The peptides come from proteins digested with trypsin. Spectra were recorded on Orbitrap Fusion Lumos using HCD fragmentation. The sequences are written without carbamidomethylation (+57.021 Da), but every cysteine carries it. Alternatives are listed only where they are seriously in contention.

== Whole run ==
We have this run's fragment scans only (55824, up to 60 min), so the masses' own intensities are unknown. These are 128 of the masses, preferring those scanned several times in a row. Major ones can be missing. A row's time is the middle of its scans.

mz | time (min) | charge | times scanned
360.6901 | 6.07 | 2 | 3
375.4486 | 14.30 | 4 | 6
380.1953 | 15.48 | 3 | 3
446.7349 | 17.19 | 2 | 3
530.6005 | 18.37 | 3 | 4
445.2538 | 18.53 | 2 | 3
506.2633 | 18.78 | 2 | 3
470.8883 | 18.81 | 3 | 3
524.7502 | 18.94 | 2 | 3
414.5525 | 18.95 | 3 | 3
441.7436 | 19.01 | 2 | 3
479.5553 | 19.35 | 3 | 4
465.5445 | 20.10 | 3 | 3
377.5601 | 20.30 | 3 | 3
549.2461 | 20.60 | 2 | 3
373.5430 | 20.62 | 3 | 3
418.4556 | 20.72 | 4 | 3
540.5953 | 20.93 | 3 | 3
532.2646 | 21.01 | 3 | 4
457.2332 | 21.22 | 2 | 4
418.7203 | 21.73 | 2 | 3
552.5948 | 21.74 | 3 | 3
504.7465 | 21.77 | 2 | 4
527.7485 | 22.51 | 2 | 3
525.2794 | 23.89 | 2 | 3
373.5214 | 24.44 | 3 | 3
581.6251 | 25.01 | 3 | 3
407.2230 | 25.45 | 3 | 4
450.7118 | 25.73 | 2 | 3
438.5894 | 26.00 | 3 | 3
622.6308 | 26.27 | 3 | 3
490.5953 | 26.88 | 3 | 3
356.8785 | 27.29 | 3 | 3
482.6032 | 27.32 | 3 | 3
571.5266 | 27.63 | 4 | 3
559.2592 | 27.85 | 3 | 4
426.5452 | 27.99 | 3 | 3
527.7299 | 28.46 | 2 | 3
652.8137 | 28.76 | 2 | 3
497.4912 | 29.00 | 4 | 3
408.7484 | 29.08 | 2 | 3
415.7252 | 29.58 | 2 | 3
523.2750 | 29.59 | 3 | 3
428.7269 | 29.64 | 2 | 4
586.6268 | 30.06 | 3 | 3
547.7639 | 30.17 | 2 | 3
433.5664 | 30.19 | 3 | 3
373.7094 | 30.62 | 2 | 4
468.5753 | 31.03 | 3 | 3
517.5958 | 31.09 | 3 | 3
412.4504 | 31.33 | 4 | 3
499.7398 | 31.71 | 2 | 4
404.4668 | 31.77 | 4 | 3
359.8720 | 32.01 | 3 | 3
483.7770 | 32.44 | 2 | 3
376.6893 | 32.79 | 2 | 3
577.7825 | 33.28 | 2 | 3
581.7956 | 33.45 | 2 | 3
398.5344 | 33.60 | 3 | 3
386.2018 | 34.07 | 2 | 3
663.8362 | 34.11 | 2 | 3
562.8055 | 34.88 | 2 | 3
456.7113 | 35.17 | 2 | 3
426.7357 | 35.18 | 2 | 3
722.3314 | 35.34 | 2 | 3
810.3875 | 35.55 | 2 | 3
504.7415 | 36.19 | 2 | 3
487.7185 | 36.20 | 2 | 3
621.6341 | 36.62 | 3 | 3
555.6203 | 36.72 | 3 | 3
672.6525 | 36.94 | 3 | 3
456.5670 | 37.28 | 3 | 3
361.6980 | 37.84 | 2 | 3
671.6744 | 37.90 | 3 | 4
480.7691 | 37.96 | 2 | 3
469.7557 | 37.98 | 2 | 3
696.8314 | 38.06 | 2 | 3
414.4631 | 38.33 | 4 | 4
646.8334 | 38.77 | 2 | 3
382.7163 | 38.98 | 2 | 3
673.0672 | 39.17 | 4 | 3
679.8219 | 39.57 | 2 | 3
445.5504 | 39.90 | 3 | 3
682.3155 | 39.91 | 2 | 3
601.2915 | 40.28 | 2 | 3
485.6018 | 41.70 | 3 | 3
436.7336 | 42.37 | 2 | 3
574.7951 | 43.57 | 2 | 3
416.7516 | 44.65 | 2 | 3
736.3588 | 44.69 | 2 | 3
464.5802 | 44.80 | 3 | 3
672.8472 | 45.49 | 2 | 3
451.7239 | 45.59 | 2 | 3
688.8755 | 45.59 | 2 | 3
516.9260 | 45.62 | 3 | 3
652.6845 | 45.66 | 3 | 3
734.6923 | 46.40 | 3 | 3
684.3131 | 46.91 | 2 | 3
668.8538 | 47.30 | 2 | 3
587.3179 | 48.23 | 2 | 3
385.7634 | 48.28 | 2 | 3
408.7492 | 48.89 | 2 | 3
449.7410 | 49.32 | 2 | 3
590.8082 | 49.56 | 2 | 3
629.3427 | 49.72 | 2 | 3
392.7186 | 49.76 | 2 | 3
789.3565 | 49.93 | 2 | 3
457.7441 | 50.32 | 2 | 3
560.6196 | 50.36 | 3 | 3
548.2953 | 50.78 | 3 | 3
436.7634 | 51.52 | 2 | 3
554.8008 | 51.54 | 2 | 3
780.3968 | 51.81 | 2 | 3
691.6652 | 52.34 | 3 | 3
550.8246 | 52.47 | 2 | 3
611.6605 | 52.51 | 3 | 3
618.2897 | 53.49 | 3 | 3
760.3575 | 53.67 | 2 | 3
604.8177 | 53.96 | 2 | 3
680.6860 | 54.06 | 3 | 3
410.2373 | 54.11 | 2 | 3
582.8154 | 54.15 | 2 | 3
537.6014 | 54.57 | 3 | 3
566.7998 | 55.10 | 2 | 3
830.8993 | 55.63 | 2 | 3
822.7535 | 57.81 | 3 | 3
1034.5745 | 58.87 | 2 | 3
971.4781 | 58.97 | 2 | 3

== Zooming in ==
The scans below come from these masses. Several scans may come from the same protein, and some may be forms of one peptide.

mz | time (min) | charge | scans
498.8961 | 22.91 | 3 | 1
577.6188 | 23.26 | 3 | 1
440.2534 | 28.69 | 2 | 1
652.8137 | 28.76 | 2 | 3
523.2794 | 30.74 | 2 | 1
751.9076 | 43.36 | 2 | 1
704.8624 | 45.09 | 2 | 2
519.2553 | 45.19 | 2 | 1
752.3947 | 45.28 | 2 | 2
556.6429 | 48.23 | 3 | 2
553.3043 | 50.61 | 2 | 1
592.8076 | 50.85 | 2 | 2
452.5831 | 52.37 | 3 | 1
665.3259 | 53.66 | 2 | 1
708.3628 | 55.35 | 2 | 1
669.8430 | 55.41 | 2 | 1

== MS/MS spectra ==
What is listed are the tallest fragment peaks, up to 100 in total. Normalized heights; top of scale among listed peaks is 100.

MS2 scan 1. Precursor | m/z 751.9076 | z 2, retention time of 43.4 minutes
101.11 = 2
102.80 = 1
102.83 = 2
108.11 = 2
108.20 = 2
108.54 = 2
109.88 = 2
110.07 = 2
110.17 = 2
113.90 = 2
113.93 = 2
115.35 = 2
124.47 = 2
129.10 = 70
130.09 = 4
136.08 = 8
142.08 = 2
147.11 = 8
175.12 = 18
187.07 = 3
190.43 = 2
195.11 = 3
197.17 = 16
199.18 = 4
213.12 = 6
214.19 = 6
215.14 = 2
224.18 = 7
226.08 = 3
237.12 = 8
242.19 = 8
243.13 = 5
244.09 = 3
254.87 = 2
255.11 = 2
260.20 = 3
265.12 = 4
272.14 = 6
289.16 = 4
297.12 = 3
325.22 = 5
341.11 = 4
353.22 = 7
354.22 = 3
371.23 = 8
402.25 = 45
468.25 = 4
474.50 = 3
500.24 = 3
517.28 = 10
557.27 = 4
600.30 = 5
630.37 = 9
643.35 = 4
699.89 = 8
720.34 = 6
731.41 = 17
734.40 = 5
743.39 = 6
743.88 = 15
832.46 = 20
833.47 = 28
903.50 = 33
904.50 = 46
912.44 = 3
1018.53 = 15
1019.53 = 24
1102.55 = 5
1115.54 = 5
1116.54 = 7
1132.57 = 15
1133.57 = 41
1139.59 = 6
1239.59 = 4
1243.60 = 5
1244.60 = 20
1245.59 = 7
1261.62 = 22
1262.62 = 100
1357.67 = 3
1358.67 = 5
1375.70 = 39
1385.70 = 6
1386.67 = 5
Peptide candidates:
* KIENDATTLDLNR [90%]
Marked peaks: 402.25 -> y3 | 903.50 -> y8 | 1261.62 -> y11 | 832.46 -> y7 | 175.12 -> y1 | 731.41 -> y6 | 1018.53 -> y9 | 1132.57 -> y10 | 517.28 -> y4 | 630.37 -> y5 | 371.23 -> b3 | 242.19 -> b2 | 224.18 -> b2-H2O | 353.22 -> b3-H2O | 743.39 -> precursor-NH3²⁺ | 214.19 -> a2 | 272.14 -> y2-NH3 | 1358.67 -> y12-NH3 M+1 | 1115.54 -> y10-NH3 | 1243.60 -> y11-H2O | 600.30 -> b5 | 468.25 -> b4-NH3 | 289.16 -> y2 | 1357.67 -> y12-NH3 | 101.11 -> a1

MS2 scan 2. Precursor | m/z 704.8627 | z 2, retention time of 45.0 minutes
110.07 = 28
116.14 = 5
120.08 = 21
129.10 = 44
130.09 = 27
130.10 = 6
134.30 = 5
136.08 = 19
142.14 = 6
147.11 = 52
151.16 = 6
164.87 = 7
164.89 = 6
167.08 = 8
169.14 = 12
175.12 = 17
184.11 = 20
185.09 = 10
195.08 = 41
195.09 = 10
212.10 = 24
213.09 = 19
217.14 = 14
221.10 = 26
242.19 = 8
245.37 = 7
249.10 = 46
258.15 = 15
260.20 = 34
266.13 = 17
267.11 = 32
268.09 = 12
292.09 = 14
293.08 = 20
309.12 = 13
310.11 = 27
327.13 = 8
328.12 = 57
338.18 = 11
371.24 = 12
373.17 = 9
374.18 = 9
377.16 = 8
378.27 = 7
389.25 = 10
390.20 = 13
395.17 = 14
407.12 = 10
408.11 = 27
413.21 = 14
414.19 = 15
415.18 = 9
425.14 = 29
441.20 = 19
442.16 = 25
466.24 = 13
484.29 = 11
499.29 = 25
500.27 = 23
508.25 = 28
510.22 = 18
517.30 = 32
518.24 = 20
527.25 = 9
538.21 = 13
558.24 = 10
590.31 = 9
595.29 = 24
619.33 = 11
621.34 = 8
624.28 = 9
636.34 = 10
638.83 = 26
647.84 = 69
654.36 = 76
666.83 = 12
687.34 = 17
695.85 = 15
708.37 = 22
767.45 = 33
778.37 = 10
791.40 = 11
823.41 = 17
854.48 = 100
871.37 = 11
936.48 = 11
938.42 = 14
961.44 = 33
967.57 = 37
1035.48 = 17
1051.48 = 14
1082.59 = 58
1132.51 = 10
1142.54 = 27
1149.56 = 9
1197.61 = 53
Peptide candidates:
* NPDDLSLHQELK [99%]
Marked peaks: 854.48 -> y7 | 654.36 -> y5 | 647.84 -> y11²⁺ | 1082.59 -> y9 | 328.12 -> int(PDD) | 1197.61 -> y10 | 147.11 -> y1 | 129.10 -> y1-H2O | 195.08 -> b2-NH3 | 967.57 -> y8 | 260.20 -> y2 | 767.45 -> y6 | 517.30 -> y4 | 425.14 -> b4-NH3 | 110.07 -> immonium H | 508.25 -> int(LHQE) | 130.09 -> y1-NH3 | 310.11 -> b3-NH3 | 638.83 -> y11-H2O²⁺ | 442.16 -> b4 | 499.29 -> y4-H2O | 212.10 -> b2 | 500.27 -> y4-NH3 | 184.11 -> a2 | 213.09 -> int(PD) | 441.20 -> int(PDDL) | 266.13 -> int(HQ) | 695.85 -> precursor-H2O²⁺ | 395.17 -> int(HQE) | 309.12 -> b3-H2O | 538.21 -> b5-NH3 | 466.24 -> int(SLHQ) | 371.24 -> y3-H2O | 338.18 -> int(SLH) | 484.29 -> y8²⁺ | 185.09 -> int(PD-CO) | 1132.51 -> b10-NH3 | 389.25 -> y3 | 590.31 -> y10-H2O²⁺ | 242.19 -> y2-H2O | 377.16 -> int(HQE-H2O) | 327.13 -> b3

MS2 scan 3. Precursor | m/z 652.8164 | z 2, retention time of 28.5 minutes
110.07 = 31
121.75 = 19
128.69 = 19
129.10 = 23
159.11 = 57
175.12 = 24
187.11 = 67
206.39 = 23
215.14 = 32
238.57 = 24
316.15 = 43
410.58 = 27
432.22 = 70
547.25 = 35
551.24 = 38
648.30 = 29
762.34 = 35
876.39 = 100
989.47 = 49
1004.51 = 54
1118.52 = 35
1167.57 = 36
Peptide candidates:
* SVEINNTDAEGR [99%]
Marked peaks: 876.39 -> y8 | 432.22 -> y4 | 187.11 -> b2 | 159.11 -> a2 | 989.47 -> y9 | 316.15 -> b3 | 551.24 -> y10-NH3²⁺ | 762.34 -> y7 | 1118.52 -> y10 | 547.25 -> y5 | 648.30 -> y6 | 175.12 -> y1

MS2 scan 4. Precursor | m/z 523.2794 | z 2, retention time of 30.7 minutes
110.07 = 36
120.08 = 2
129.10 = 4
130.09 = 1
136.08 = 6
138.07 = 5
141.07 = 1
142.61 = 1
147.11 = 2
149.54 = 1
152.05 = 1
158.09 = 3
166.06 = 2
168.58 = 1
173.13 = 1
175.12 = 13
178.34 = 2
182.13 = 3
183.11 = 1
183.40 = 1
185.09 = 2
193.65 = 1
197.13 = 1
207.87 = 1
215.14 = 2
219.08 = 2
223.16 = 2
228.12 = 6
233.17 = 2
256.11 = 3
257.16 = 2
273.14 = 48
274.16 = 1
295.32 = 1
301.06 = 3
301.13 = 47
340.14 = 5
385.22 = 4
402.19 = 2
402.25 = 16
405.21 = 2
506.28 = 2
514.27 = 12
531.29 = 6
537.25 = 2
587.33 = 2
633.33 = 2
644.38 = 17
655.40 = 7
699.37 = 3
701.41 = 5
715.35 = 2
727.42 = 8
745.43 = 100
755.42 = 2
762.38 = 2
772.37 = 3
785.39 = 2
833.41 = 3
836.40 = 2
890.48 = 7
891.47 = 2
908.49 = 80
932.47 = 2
Peptide candidates:
* HYTLEAGVR [99%]
Marked peaks: 745.43 -> y7 | 908.49 -> y8 | 273.14 -> a2 | 301.13 -> b2 | 110.07 -> immonium H | 644.38 -> y6 | 402.25 -> y4 | 175.12 -> y1 | 514.27 -> precursor-H2O²⁺ | 727.42 -> y7-H2O | 890.48 -> y8-H2O | 531.29 -> y5 | 136.08 -> immonium Y | 385.22 -> y4-NH3 | 158.09 -> y1-NH3 | 772.37 -> b7 | 257.16 -> y2-NH3 | 891.47 -> y8-NH3 | 715.35 -> b6 | 215.14 -> int(TL) | 197.13 -> int(TL-H2O)

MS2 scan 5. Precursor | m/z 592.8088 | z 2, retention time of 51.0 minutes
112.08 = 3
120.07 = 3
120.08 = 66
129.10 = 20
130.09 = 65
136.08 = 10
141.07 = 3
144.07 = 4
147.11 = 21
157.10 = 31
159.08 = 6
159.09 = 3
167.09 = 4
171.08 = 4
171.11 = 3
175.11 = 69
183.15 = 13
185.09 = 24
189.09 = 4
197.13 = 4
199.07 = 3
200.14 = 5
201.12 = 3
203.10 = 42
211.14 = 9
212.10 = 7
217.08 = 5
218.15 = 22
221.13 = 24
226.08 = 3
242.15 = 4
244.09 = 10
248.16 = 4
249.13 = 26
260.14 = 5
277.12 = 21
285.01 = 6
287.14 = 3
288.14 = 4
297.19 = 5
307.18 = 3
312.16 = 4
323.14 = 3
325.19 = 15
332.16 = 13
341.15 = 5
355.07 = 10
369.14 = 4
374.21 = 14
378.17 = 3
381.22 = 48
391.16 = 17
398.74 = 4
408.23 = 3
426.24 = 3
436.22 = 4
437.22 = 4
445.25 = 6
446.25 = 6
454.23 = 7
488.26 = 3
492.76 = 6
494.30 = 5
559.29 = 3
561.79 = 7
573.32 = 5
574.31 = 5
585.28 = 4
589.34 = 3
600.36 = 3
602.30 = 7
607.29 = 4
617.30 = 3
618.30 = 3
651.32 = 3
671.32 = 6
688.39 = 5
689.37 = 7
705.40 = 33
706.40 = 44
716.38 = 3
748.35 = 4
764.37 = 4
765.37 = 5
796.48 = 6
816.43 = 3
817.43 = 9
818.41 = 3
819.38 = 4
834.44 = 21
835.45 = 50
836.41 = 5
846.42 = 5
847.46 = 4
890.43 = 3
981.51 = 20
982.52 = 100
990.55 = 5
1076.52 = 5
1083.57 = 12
Peptide candidates:
* TTFENPIYAK as its M+1 isotope [99%]
Marked peaks: 982.52 -> y8 M+1 | 175.11 -> a2 | 120.08 -> immonium F | 130.09 -> y1-NH3 | 835.45 -> y7 M+1 | 381.22 -> y3 | 706.40 -> y6 M+1 | 203.10 -> b2 | 705.40 -> y6 | 185.09 -> b2-H2O | 218.15 -> y2 | 147.11 -> y1 | 834.44 -> y7 | 981.51 -> y8 | 129.10 -> y1-H2O | 391.16 -> int(FEN) | 325.19 -> int(NPI) | 374.21 -> int(PIY) | 332.16 -> b3-H2O | 136.08 -> immonium Y | 817.43 -> y7-H2O M+1 | 454.23 -> int(ENPI) | 445.25 -> int(PIYA) | 200.14 -> y2-H2O | 341.15 -> int(ENP) | 494.30 -> y4 | 201.12 -> y2-NH3 | 488.26 -> int(NPIY) | 378.17 -> int(TFE) | 323.14 -> int(ENP-H2O) | 816.43 -> y7-H2O

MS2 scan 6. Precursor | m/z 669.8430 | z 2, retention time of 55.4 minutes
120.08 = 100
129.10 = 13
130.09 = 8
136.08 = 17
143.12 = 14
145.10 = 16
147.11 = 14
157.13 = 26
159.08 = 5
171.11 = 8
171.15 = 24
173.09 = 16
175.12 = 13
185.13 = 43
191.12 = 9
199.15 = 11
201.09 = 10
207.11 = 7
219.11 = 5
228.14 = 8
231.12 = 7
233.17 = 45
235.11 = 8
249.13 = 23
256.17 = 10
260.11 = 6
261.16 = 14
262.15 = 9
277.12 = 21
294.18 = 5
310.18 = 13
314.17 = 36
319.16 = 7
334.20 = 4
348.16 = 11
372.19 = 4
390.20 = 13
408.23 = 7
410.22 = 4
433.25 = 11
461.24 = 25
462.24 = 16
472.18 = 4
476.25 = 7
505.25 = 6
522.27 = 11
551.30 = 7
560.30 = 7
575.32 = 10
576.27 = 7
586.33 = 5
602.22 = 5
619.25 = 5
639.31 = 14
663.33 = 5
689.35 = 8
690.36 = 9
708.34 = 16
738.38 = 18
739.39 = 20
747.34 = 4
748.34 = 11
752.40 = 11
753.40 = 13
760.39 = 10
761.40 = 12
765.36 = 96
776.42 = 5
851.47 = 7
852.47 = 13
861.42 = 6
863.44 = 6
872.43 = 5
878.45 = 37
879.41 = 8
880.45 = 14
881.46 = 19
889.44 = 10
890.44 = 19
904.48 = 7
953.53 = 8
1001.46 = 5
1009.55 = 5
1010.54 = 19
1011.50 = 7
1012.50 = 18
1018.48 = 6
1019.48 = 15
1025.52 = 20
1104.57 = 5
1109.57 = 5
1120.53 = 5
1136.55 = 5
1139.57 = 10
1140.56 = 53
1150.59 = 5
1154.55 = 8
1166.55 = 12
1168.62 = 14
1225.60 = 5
Peptide candidates:
* LAEFIGGENNFK [99%]
Marked peaks: 120.08 -> immonium F | 765.36 -> y7 | 185.13 -> b2 | 878.45 -> y8 | 314.17 -> b3 | 157.13 -> a2 | 461.24 -> b4 | 1025.52 -> y9 | 708.34 -> y6 | 147.11 -> y1 | 129.10 -> y1-H2O | 348.16 -> int(AEF) | 748.34 -> y7-NH3 | 433.25 -> a4 | 522.27 -> y4 | 228.14 -> int(IGG) | 1154.55 -> y10 | 130.09 -> y1-NH3 | 408.23 -> y3 | 505.25 -> y4-NH3 | 861.42 -> y8-NH3 | 1136.55 -> y10-H2O | 1225.60 -> y11 | 294.18 -> y2 | 747.34 -> y7-H2O
Probably mixed in: TAFQEALDAAGDK/2 at m/z 668.83, with 173.09 -> b2 | 319.16 -> y3 | 390.20 -> y4 | 576.27 -> y6 | 689.35 -> y7 | 760.39 -> y8 | 761.40 -> b7 | 889.44 -> y9

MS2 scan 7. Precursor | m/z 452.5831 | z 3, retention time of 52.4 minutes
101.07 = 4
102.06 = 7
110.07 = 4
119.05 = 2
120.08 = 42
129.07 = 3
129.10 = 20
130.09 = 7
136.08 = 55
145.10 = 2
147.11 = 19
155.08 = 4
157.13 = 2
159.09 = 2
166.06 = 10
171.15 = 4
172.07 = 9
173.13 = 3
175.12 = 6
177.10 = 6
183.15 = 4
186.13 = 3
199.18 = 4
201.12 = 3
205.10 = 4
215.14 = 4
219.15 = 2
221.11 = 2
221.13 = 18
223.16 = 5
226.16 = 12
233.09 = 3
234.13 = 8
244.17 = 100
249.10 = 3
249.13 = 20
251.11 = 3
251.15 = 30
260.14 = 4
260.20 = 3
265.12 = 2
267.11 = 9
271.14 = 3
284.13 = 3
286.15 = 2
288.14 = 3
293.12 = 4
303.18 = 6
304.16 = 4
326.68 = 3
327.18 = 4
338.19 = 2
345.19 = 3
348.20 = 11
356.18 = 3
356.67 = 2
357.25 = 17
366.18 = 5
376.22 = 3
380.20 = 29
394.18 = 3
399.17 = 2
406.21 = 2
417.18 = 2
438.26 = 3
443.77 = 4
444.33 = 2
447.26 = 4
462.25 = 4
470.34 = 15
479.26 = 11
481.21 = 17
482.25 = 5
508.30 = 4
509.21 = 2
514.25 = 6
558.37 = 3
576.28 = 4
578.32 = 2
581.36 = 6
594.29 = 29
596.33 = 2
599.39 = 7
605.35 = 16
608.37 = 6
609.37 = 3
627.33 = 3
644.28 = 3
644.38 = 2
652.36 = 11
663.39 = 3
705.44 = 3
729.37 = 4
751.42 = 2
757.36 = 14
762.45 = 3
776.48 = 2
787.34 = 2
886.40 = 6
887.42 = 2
Peptide candidates:
* IHEVDYEILPK [99%]
Marked peaks: 244.17 -> y2 | 136.08 -> immonium Y | 251.15 -> b2 | 594.29 -> b5 | 380.20 -> b3 | 129.10 -> y1-H2O | 147.11 -> y1 | 481.21 -> int(HEVD) | 357.25 -> y3 | 470.34 -> y4 | 757.36 -> b6 | 226.16 -> y2-H2O | 479.26 -> b4 | 267.11 -> int(HE) | 599.39 -> y5 | 102.06 -> immonium E | 130.09 -> y1-NH3 | 886.40 -> b7 | 223.16 -> a2 | 366.18 -> int(HEV) | 293.12 -> int(YE) | 110.07 -> immonium H | 576.28 -> b5-H2O | 249.10 -> int(HE-H2O) | 762.45 -> y6 | 265.12 -> int(YE-CO)

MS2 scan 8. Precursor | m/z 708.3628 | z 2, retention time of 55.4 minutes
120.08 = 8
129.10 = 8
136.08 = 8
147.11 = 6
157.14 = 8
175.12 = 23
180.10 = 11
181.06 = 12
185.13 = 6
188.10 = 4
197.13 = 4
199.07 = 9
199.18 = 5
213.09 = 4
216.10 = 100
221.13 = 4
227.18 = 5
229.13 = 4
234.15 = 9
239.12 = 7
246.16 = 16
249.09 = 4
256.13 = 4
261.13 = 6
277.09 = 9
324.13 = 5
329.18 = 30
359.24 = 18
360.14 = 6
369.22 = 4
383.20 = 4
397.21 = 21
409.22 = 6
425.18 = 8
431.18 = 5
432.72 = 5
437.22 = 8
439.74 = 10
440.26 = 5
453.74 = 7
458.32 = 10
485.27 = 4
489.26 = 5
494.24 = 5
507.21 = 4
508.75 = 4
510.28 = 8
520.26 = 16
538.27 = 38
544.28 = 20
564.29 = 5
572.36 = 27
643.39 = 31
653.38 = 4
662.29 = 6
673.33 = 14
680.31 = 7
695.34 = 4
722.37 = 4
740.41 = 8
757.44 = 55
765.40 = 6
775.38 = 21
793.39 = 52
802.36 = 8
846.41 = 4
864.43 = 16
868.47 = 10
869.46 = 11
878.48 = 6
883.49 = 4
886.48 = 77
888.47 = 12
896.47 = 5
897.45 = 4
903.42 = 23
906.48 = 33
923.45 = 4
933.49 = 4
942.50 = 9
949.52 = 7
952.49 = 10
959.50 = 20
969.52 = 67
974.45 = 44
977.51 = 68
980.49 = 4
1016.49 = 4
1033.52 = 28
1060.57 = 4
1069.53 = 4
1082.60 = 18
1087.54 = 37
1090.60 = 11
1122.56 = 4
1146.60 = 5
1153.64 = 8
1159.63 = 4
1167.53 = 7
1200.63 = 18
Peptide candidates:
* SQILATEEFYSK [99%]
Marked peaks: 216.10 -> b2 | 974.45 -> y8 | 1087.54 -> y9 | 329.18 -> b3 | 903.42 -> y7 | 397.21 -> y3 | 544.28 -> y4 | 1200.63 -> y10 | 673.33 -> y5 | 199.07 -> b2-NH3 | 234.15 -> y2 | 136.08 -> immonium Y | 120.08 -> immonium F | 129.10 -> y1-H2O | 802.36 -> y6 | 147.11 -> y1 | 360.14 -> int(TEE) | 431.18 -> int(ATEE) | 1069.53 -> y9-H2O | 507.21 -> int(TEEF) | 188.10 -> a2

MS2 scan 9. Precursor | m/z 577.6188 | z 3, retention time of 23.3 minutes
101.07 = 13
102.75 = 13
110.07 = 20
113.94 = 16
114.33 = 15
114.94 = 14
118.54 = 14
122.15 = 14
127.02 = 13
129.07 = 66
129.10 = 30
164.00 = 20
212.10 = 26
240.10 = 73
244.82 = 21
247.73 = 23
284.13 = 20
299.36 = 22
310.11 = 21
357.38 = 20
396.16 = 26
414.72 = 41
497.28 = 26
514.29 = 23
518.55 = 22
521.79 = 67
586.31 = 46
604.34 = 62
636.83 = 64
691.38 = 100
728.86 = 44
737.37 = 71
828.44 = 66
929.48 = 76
Peptide candidates:
* EQSNTEITHSGTATVR [99%]
Marked peaks: 691.38 -> y7 | 929.48 -> y9 | 240.10 -> b2-H2O | 737.37 -> y14²⁺ | 521.79 -> y10²⁺ | 828.44 -> y8 | 636.83 -> y12²⁺ | 604.34 -> y6 | 586.31 -> y11²⁺ | 728.86 -> y14-NH3²⁺ | 414.72 -> y8²⁺ | 110.07 -> immonium H | 101.07 -> immonium Q

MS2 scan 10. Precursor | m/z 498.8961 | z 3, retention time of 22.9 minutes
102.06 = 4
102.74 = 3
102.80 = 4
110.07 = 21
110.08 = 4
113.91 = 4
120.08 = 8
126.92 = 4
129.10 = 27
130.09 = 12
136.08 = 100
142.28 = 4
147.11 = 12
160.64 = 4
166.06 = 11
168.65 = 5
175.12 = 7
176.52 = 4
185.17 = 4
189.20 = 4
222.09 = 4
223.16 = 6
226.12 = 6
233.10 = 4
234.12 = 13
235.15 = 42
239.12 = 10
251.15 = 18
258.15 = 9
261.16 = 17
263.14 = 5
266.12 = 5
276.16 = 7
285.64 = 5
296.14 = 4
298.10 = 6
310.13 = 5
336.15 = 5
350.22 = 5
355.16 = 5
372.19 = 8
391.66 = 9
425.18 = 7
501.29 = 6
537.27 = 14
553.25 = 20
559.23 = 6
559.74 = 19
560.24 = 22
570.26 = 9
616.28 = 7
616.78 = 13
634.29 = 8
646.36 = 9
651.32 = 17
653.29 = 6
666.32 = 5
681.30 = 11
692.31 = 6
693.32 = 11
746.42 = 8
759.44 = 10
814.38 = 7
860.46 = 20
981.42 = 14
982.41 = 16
Peptide candidates:
* ASHEQQYNFENK [99%]
Marked peaks: 136.08 -> immonium Y | 129.10 -> y1-H2O | 110.07 -> immonium H | 553.25 -> b5 | 261.16 -> y2 | 651.32 -> y5 | 537.27 -> y4 | 147.11 -> y1 | 130.09 -> y1-NH3 | 681.30 -> b6 | 634.29 -> y5-NH3 | 120.08 -> immonium F | 372.19 -> y3-H2O | 814.38 -> y6 | 425.18 -> b4 | 296.14 -> b3 | 102.06 -> immonium E

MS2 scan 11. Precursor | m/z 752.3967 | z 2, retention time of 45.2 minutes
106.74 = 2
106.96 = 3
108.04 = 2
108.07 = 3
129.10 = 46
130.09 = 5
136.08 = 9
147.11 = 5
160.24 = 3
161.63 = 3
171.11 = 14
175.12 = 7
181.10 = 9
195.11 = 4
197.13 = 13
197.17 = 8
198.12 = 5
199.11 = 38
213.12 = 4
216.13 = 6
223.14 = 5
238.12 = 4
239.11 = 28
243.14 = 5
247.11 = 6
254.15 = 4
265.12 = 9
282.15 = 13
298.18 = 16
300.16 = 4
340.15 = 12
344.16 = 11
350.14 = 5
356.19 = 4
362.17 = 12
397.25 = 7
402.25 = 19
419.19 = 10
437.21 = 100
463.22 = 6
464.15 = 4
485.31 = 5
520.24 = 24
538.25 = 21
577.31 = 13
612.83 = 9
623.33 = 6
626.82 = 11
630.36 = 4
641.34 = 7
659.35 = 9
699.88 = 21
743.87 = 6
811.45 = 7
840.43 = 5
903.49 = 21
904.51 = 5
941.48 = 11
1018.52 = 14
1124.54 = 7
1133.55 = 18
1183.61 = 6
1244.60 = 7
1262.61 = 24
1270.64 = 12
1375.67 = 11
Relative to scan 1, this peptide measures about 0.98 Da heavier. Shared peaks include that scan's y1, y3, y5, y8 and y9. Shifted by that mass: scan 1's y10 to 1133.55.
Peptide candidates:
* KIEN(+0.98)DATTLDLNR [99%]
Marked peaks: 903.49 -> y8 | 402.25 -> y3 | 1133.55 -> y10 | 1018.52 -> y9 | 1375.67 -> y12 | 175.12 -> y1 | 743.87 -> precursor-NH3²⁺ | 630.36 -> y5

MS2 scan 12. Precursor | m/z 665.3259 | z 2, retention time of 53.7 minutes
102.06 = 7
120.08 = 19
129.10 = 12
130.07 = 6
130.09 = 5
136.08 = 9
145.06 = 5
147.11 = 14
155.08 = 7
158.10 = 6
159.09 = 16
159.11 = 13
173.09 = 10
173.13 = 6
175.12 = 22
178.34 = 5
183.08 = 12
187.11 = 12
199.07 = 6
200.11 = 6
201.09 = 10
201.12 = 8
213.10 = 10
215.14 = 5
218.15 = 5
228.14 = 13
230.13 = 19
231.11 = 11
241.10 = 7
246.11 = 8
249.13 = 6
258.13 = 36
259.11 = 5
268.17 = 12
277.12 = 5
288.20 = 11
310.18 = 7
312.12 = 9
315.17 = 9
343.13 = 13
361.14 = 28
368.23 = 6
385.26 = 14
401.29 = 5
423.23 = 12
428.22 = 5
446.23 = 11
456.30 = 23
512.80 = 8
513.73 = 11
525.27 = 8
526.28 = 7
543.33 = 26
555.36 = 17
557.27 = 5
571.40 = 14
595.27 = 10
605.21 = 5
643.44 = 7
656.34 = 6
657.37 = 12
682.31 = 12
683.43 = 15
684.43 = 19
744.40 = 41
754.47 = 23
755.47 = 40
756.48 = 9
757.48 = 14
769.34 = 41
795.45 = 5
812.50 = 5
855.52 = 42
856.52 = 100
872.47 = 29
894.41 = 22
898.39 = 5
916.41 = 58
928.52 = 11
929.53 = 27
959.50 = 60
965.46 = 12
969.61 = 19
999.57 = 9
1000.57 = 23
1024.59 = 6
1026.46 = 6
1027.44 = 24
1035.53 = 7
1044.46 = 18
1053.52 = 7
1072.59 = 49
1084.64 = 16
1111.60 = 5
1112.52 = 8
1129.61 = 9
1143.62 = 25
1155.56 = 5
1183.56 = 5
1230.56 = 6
Peptide candidates:
* VSVQFSSGDFQ(+0.98)K [98%]
Marked peaks: 916.41 -> y8 | 769.34 -> y7 | 1027.44 -> y9-NH3 | 120.08 -> immonium F | 1044.46 -> y9 | 147.11 -> y1 | 159.11 -> a2 | 268.17 -> b3-H2O | 187.11 -> b2 | 423.23 -> y3 | 129.10 -> y1-H2O | 682.31 -> y6 | 513.73 -> y9-H2O²⁺ | 595.27 -> y5 | 1230.56 -> y11 | 1026.46 -> y9-H2O | 898.39 -> y8-H2O | 130.09 -> y1-NH3

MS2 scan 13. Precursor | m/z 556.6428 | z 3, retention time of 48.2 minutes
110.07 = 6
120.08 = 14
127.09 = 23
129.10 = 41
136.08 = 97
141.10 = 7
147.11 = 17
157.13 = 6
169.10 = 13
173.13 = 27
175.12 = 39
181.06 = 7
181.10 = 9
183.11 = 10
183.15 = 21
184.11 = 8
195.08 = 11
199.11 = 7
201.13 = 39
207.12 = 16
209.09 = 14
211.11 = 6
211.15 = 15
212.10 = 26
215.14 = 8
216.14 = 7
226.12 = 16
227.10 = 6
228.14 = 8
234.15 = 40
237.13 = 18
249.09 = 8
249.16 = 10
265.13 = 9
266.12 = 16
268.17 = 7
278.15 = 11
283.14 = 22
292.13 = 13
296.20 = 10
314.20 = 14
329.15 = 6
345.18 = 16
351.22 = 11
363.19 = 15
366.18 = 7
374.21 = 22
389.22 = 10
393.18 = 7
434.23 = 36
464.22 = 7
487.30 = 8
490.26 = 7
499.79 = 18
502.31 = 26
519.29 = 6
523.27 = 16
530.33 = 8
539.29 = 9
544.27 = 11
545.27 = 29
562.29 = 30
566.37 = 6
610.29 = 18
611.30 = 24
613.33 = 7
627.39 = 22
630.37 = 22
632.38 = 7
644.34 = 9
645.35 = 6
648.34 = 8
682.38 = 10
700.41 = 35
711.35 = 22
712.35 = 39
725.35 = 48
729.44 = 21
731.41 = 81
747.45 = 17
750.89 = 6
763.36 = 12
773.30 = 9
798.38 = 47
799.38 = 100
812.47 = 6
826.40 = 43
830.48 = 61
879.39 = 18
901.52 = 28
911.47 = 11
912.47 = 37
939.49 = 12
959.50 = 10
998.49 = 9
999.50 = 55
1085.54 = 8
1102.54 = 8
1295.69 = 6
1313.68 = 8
Peptide candidates:
* INKPIYLTYQAESK [99%]
Marked peaks: 136.08 -> immonium Y | 725.35 -> y6 | 826.40 -> y7 | 129.10 -> y1-H2O | 234.15 -> y2 | 434.23 -> y4 | 562.29 -> y5 | 545.27 -> y5-NH3 | 502.31 -> int(KPIY) | 374.21 -> int(PIY) | 729.44 -> b6 | 147.11 -> y1 | 345.18 -> y3-H2O | 363.19 -> y3 | 939.49 -> y8 | 544.27 -> y5-H2O | 228.14 -> b2 | 1102.54 -> y9 | 648.34 -> y11-NH3²⁺ | 464.22 -> int(TYQA) | 393.18 -> int(TYQ) | 216.14 -> y2-H2O | 211.11 -> b2-NH3 | 329.15 -> int(QAE) | 566.37 -> b5
Probably mixed in: ISISTSGGSFR/2 at m/z 556.29, with 175.12 -> y1 | 201.13 -> b2 | 523.27 -> y5 | 711.35 -> y7 | 798.38 -> y8 | 911.47 -> y9 | 998.49 -> y10

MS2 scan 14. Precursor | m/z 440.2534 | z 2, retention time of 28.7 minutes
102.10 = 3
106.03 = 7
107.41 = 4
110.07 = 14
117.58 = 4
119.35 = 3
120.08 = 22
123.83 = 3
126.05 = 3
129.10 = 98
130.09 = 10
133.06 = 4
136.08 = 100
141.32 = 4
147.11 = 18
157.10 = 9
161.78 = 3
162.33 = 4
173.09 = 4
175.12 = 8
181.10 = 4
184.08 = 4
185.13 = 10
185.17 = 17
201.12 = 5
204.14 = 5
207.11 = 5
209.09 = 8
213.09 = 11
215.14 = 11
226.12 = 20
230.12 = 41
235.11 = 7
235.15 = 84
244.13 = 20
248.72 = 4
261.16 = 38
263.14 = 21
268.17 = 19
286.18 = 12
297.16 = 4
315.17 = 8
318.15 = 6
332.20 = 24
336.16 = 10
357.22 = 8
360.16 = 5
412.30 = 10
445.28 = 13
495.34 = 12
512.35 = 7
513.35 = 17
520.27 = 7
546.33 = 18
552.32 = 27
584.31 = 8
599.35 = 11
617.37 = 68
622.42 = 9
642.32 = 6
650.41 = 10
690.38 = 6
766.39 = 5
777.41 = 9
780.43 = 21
Peptide candidates:
* VYATLANK [99%]
Marked peaks: 136.08 -> immonium Y | 129.10 -> y1-H2O | 235.15 -> a2 | 617.37 -> y6 | 261.16 -> y2 | 332.20 -> y3 | 263.14 -> b2 | 780.43 -> y7 | 244.13 -> y2-NH3 | 268.17 -> int(ATL-H2O) | 147.11 -> y1 | 546.33 -> y5 | 445.28 -> y4 | 286.18 -> int(ATL) | 215.14 -> int(TL) | 599.35 -> y6-H2O | 130.09 -> y1-NH3 | 336.16 -> int(YAT) | 185.13 -> int(LA) | 315.17 -> y3-NH3 | 357.22 -> int(ATLA) | 235.11 -> int(YA) | 318.15 -> int(YAT-H2O)

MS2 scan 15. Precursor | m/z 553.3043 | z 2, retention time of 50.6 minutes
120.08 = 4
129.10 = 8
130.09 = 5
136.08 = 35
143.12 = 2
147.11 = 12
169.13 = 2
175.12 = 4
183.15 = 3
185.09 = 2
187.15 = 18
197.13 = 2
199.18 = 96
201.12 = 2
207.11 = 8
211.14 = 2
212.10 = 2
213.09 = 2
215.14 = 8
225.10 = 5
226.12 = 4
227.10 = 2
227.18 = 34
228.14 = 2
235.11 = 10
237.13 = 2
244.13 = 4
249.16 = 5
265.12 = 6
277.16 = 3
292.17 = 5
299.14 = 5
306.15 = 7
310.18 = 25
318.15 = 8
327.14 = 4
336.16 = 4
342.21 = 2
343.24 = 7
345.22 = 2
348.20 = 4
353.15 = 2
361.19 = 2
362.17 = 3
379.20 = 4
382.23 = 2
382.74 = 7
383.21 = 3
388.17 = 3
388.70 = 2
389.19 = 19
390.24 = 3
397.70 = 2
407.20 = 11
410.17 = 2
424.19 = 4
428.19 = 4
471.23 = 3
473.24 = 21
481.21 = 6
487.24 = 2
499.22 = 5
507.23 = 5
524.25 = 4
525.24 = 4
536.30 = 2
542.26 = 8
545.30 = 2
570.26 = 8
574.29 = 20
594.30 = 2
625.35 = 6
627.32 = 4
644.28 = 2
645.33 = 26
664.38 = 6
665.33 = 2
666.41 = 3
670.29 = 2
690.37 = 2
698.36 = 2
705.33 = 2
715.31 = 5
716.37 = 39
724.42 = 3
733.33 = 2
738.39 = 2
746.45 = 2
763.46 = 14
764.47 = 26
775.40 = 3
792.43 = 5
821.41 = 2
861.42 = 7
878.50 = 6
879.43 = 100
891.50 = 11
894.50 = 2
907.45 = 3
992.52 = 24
Peptide candidates:
* ILYAATYYK [99%]
Marked peaks: 879.43 -> y7 | 199.18 -> a2 | 716.37 -> y6 | 136.08 -> immonium Y | 227.18 -> b2 | 645.33 -> y5 | 310.18 -> y2 | 992.52 -> y8 | 473.24 -> y3 | 574.29 -> y4 | 147.11 -> y1 | 407.20 -> int(YAAT) | 235.11 -> int(YA) | 129.10 -> y1-H2O | 207.11 -> int(YA-CO) | 318.15 -> int(ATY-H2O) | 306.15 -> int(YAA) | 861.42 -> y7-H2O | 265.12 -> int(TY) | 249.16 -> int(LY-CO) | 299.14 -> int(YY-CO) | 292.17 -> y2-H2O | 130.09 -> y1-NH3 | 499.22 -> int(ATYY) | 244.13 -> int(AAT) | 226.12 -> int(AAT-H2O) | 348.20 -> int(LYA) | 336.16 -> int(ATY) | 327.14 -> int(YY) | 428.19 -> int(TYY) | 627.32 -> y5-H2O | 277.16 -> int(LY) | 390.24 -> b3 | 698.36 -> y6-H2O | 410.17 -> int(TYY-H2O) | 237.13 -> int(TY-CO)

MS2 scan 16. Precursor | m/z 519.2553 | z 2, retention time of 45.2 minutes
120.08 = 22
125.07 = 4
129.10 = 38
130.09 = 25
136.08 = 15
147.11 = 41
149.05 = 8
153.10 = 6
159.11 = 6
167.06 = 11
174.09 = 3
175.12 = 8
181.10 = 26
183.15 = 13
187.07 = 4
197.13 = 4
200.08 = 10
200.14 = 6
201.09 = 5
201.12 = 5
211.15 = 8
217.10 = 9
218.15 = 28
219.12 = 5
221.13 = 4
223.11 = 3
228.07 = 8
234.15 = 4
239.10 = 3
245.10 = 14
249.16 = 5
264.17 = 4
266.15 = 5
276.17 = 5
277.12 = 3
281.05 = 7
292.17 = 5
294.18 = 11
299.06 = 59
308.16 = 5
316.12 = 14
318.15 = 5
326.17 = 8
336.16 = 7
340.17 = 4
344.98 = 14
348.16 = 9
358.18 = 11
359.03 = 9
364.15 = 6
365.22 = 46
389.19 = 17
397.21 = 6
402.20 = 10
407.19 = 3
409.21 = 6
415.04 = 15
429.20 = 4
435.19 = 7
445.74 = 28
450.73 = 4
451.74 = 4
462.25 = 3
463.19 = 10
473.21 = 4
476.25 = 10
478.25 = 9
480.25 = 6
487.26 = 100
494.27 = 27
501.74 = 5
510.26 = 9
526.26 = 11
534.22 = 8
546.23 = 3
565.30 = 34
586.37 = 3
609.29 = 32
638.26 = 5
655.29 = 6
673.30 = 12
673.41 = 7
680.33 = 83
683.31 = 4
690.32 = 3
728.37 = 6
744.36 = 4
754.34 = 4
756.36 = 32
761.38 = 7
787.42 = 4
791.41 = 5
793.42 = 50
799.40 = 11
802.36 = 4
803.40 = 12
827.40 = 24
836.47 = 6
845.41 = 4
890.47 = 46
Peptide candidates:
* M(+15.99)PIDAEFAK [99%]
Marked peaks: 487.26 -> precursor-CH4SO²⁺ | 680.33 -> y6 | 793.42 -> y7 | 365.22 -> y3 | 890.47 -> y8 | 147.11 -> y1 | 129.10 -> y1-H2O | 565.30 -> y5 | 609.29 -> b6-CH4SO | 756.36 -> b7-CH4SO | 445.74 -> y8²⁺ | 218.15 -> y2 | 494.27 -> y4 | 181.10 -> b2-CH4SO | 130.09 -> y1-NH3 | 827.40 -> b8-CH4SO | 120.08 -> immonium F | 245.10 -> b2 | 316.12 -> int(DAE) | 673.30 -> b6 | 358.18 -> b3 | 526.26 -> int(PIDAE) | 294.18 -> b3-CH4SO | 476.25 -> y4-H2O | 463.19 -> int(DAEF) | 217.10 -> a2 | 348.16 -> int(AEF) | 326.17 -> int(PID) | 480.25 -> b5-CH4SO | 200.14 -> y2-H2O | 397.21 -> y7²⁺ | 409.21 -> b4-CH4SO | 201.12 -> y2-NH3 | 802.36 -> b7-H2O | 473.21 -> b4 | 429.20 -> int(IDAE) | 340.17 -> b3-H2O

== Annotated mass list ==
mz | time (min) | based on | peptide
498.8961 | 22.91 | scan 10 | ASHEQQYNFENK
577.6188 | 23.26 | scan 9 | EQSNTEITHSGTATVR
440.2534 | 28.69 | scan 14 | VYATLANK
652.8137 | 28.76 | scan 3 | SVEINNTDAEGR
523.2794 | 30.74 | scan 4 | HYTLEAGVR
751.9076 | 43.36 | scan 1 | KIENDATTLDLNR
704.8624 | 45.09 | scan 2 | NPDDLSLHQELK
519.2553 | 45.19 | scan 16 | M(+15.99)PIDAEFAK
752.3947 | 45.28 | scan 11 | KIEN(+0.98)DATTLDLNR
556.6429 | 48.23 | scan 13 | INKPIYLTYQAESK
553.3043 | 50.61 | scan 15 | ILYAATYYK
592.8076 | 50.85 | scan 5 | TTFENPIYAK as its M+1 isotope
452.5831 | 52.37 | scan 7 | IHEVDYEILPK
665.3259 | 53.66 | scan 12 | VSVQFSSGDFQ(+0.98)K
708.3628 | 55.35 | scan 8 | SQILATEEFYSK
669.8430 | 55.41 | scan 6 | LAEFIGGENNFK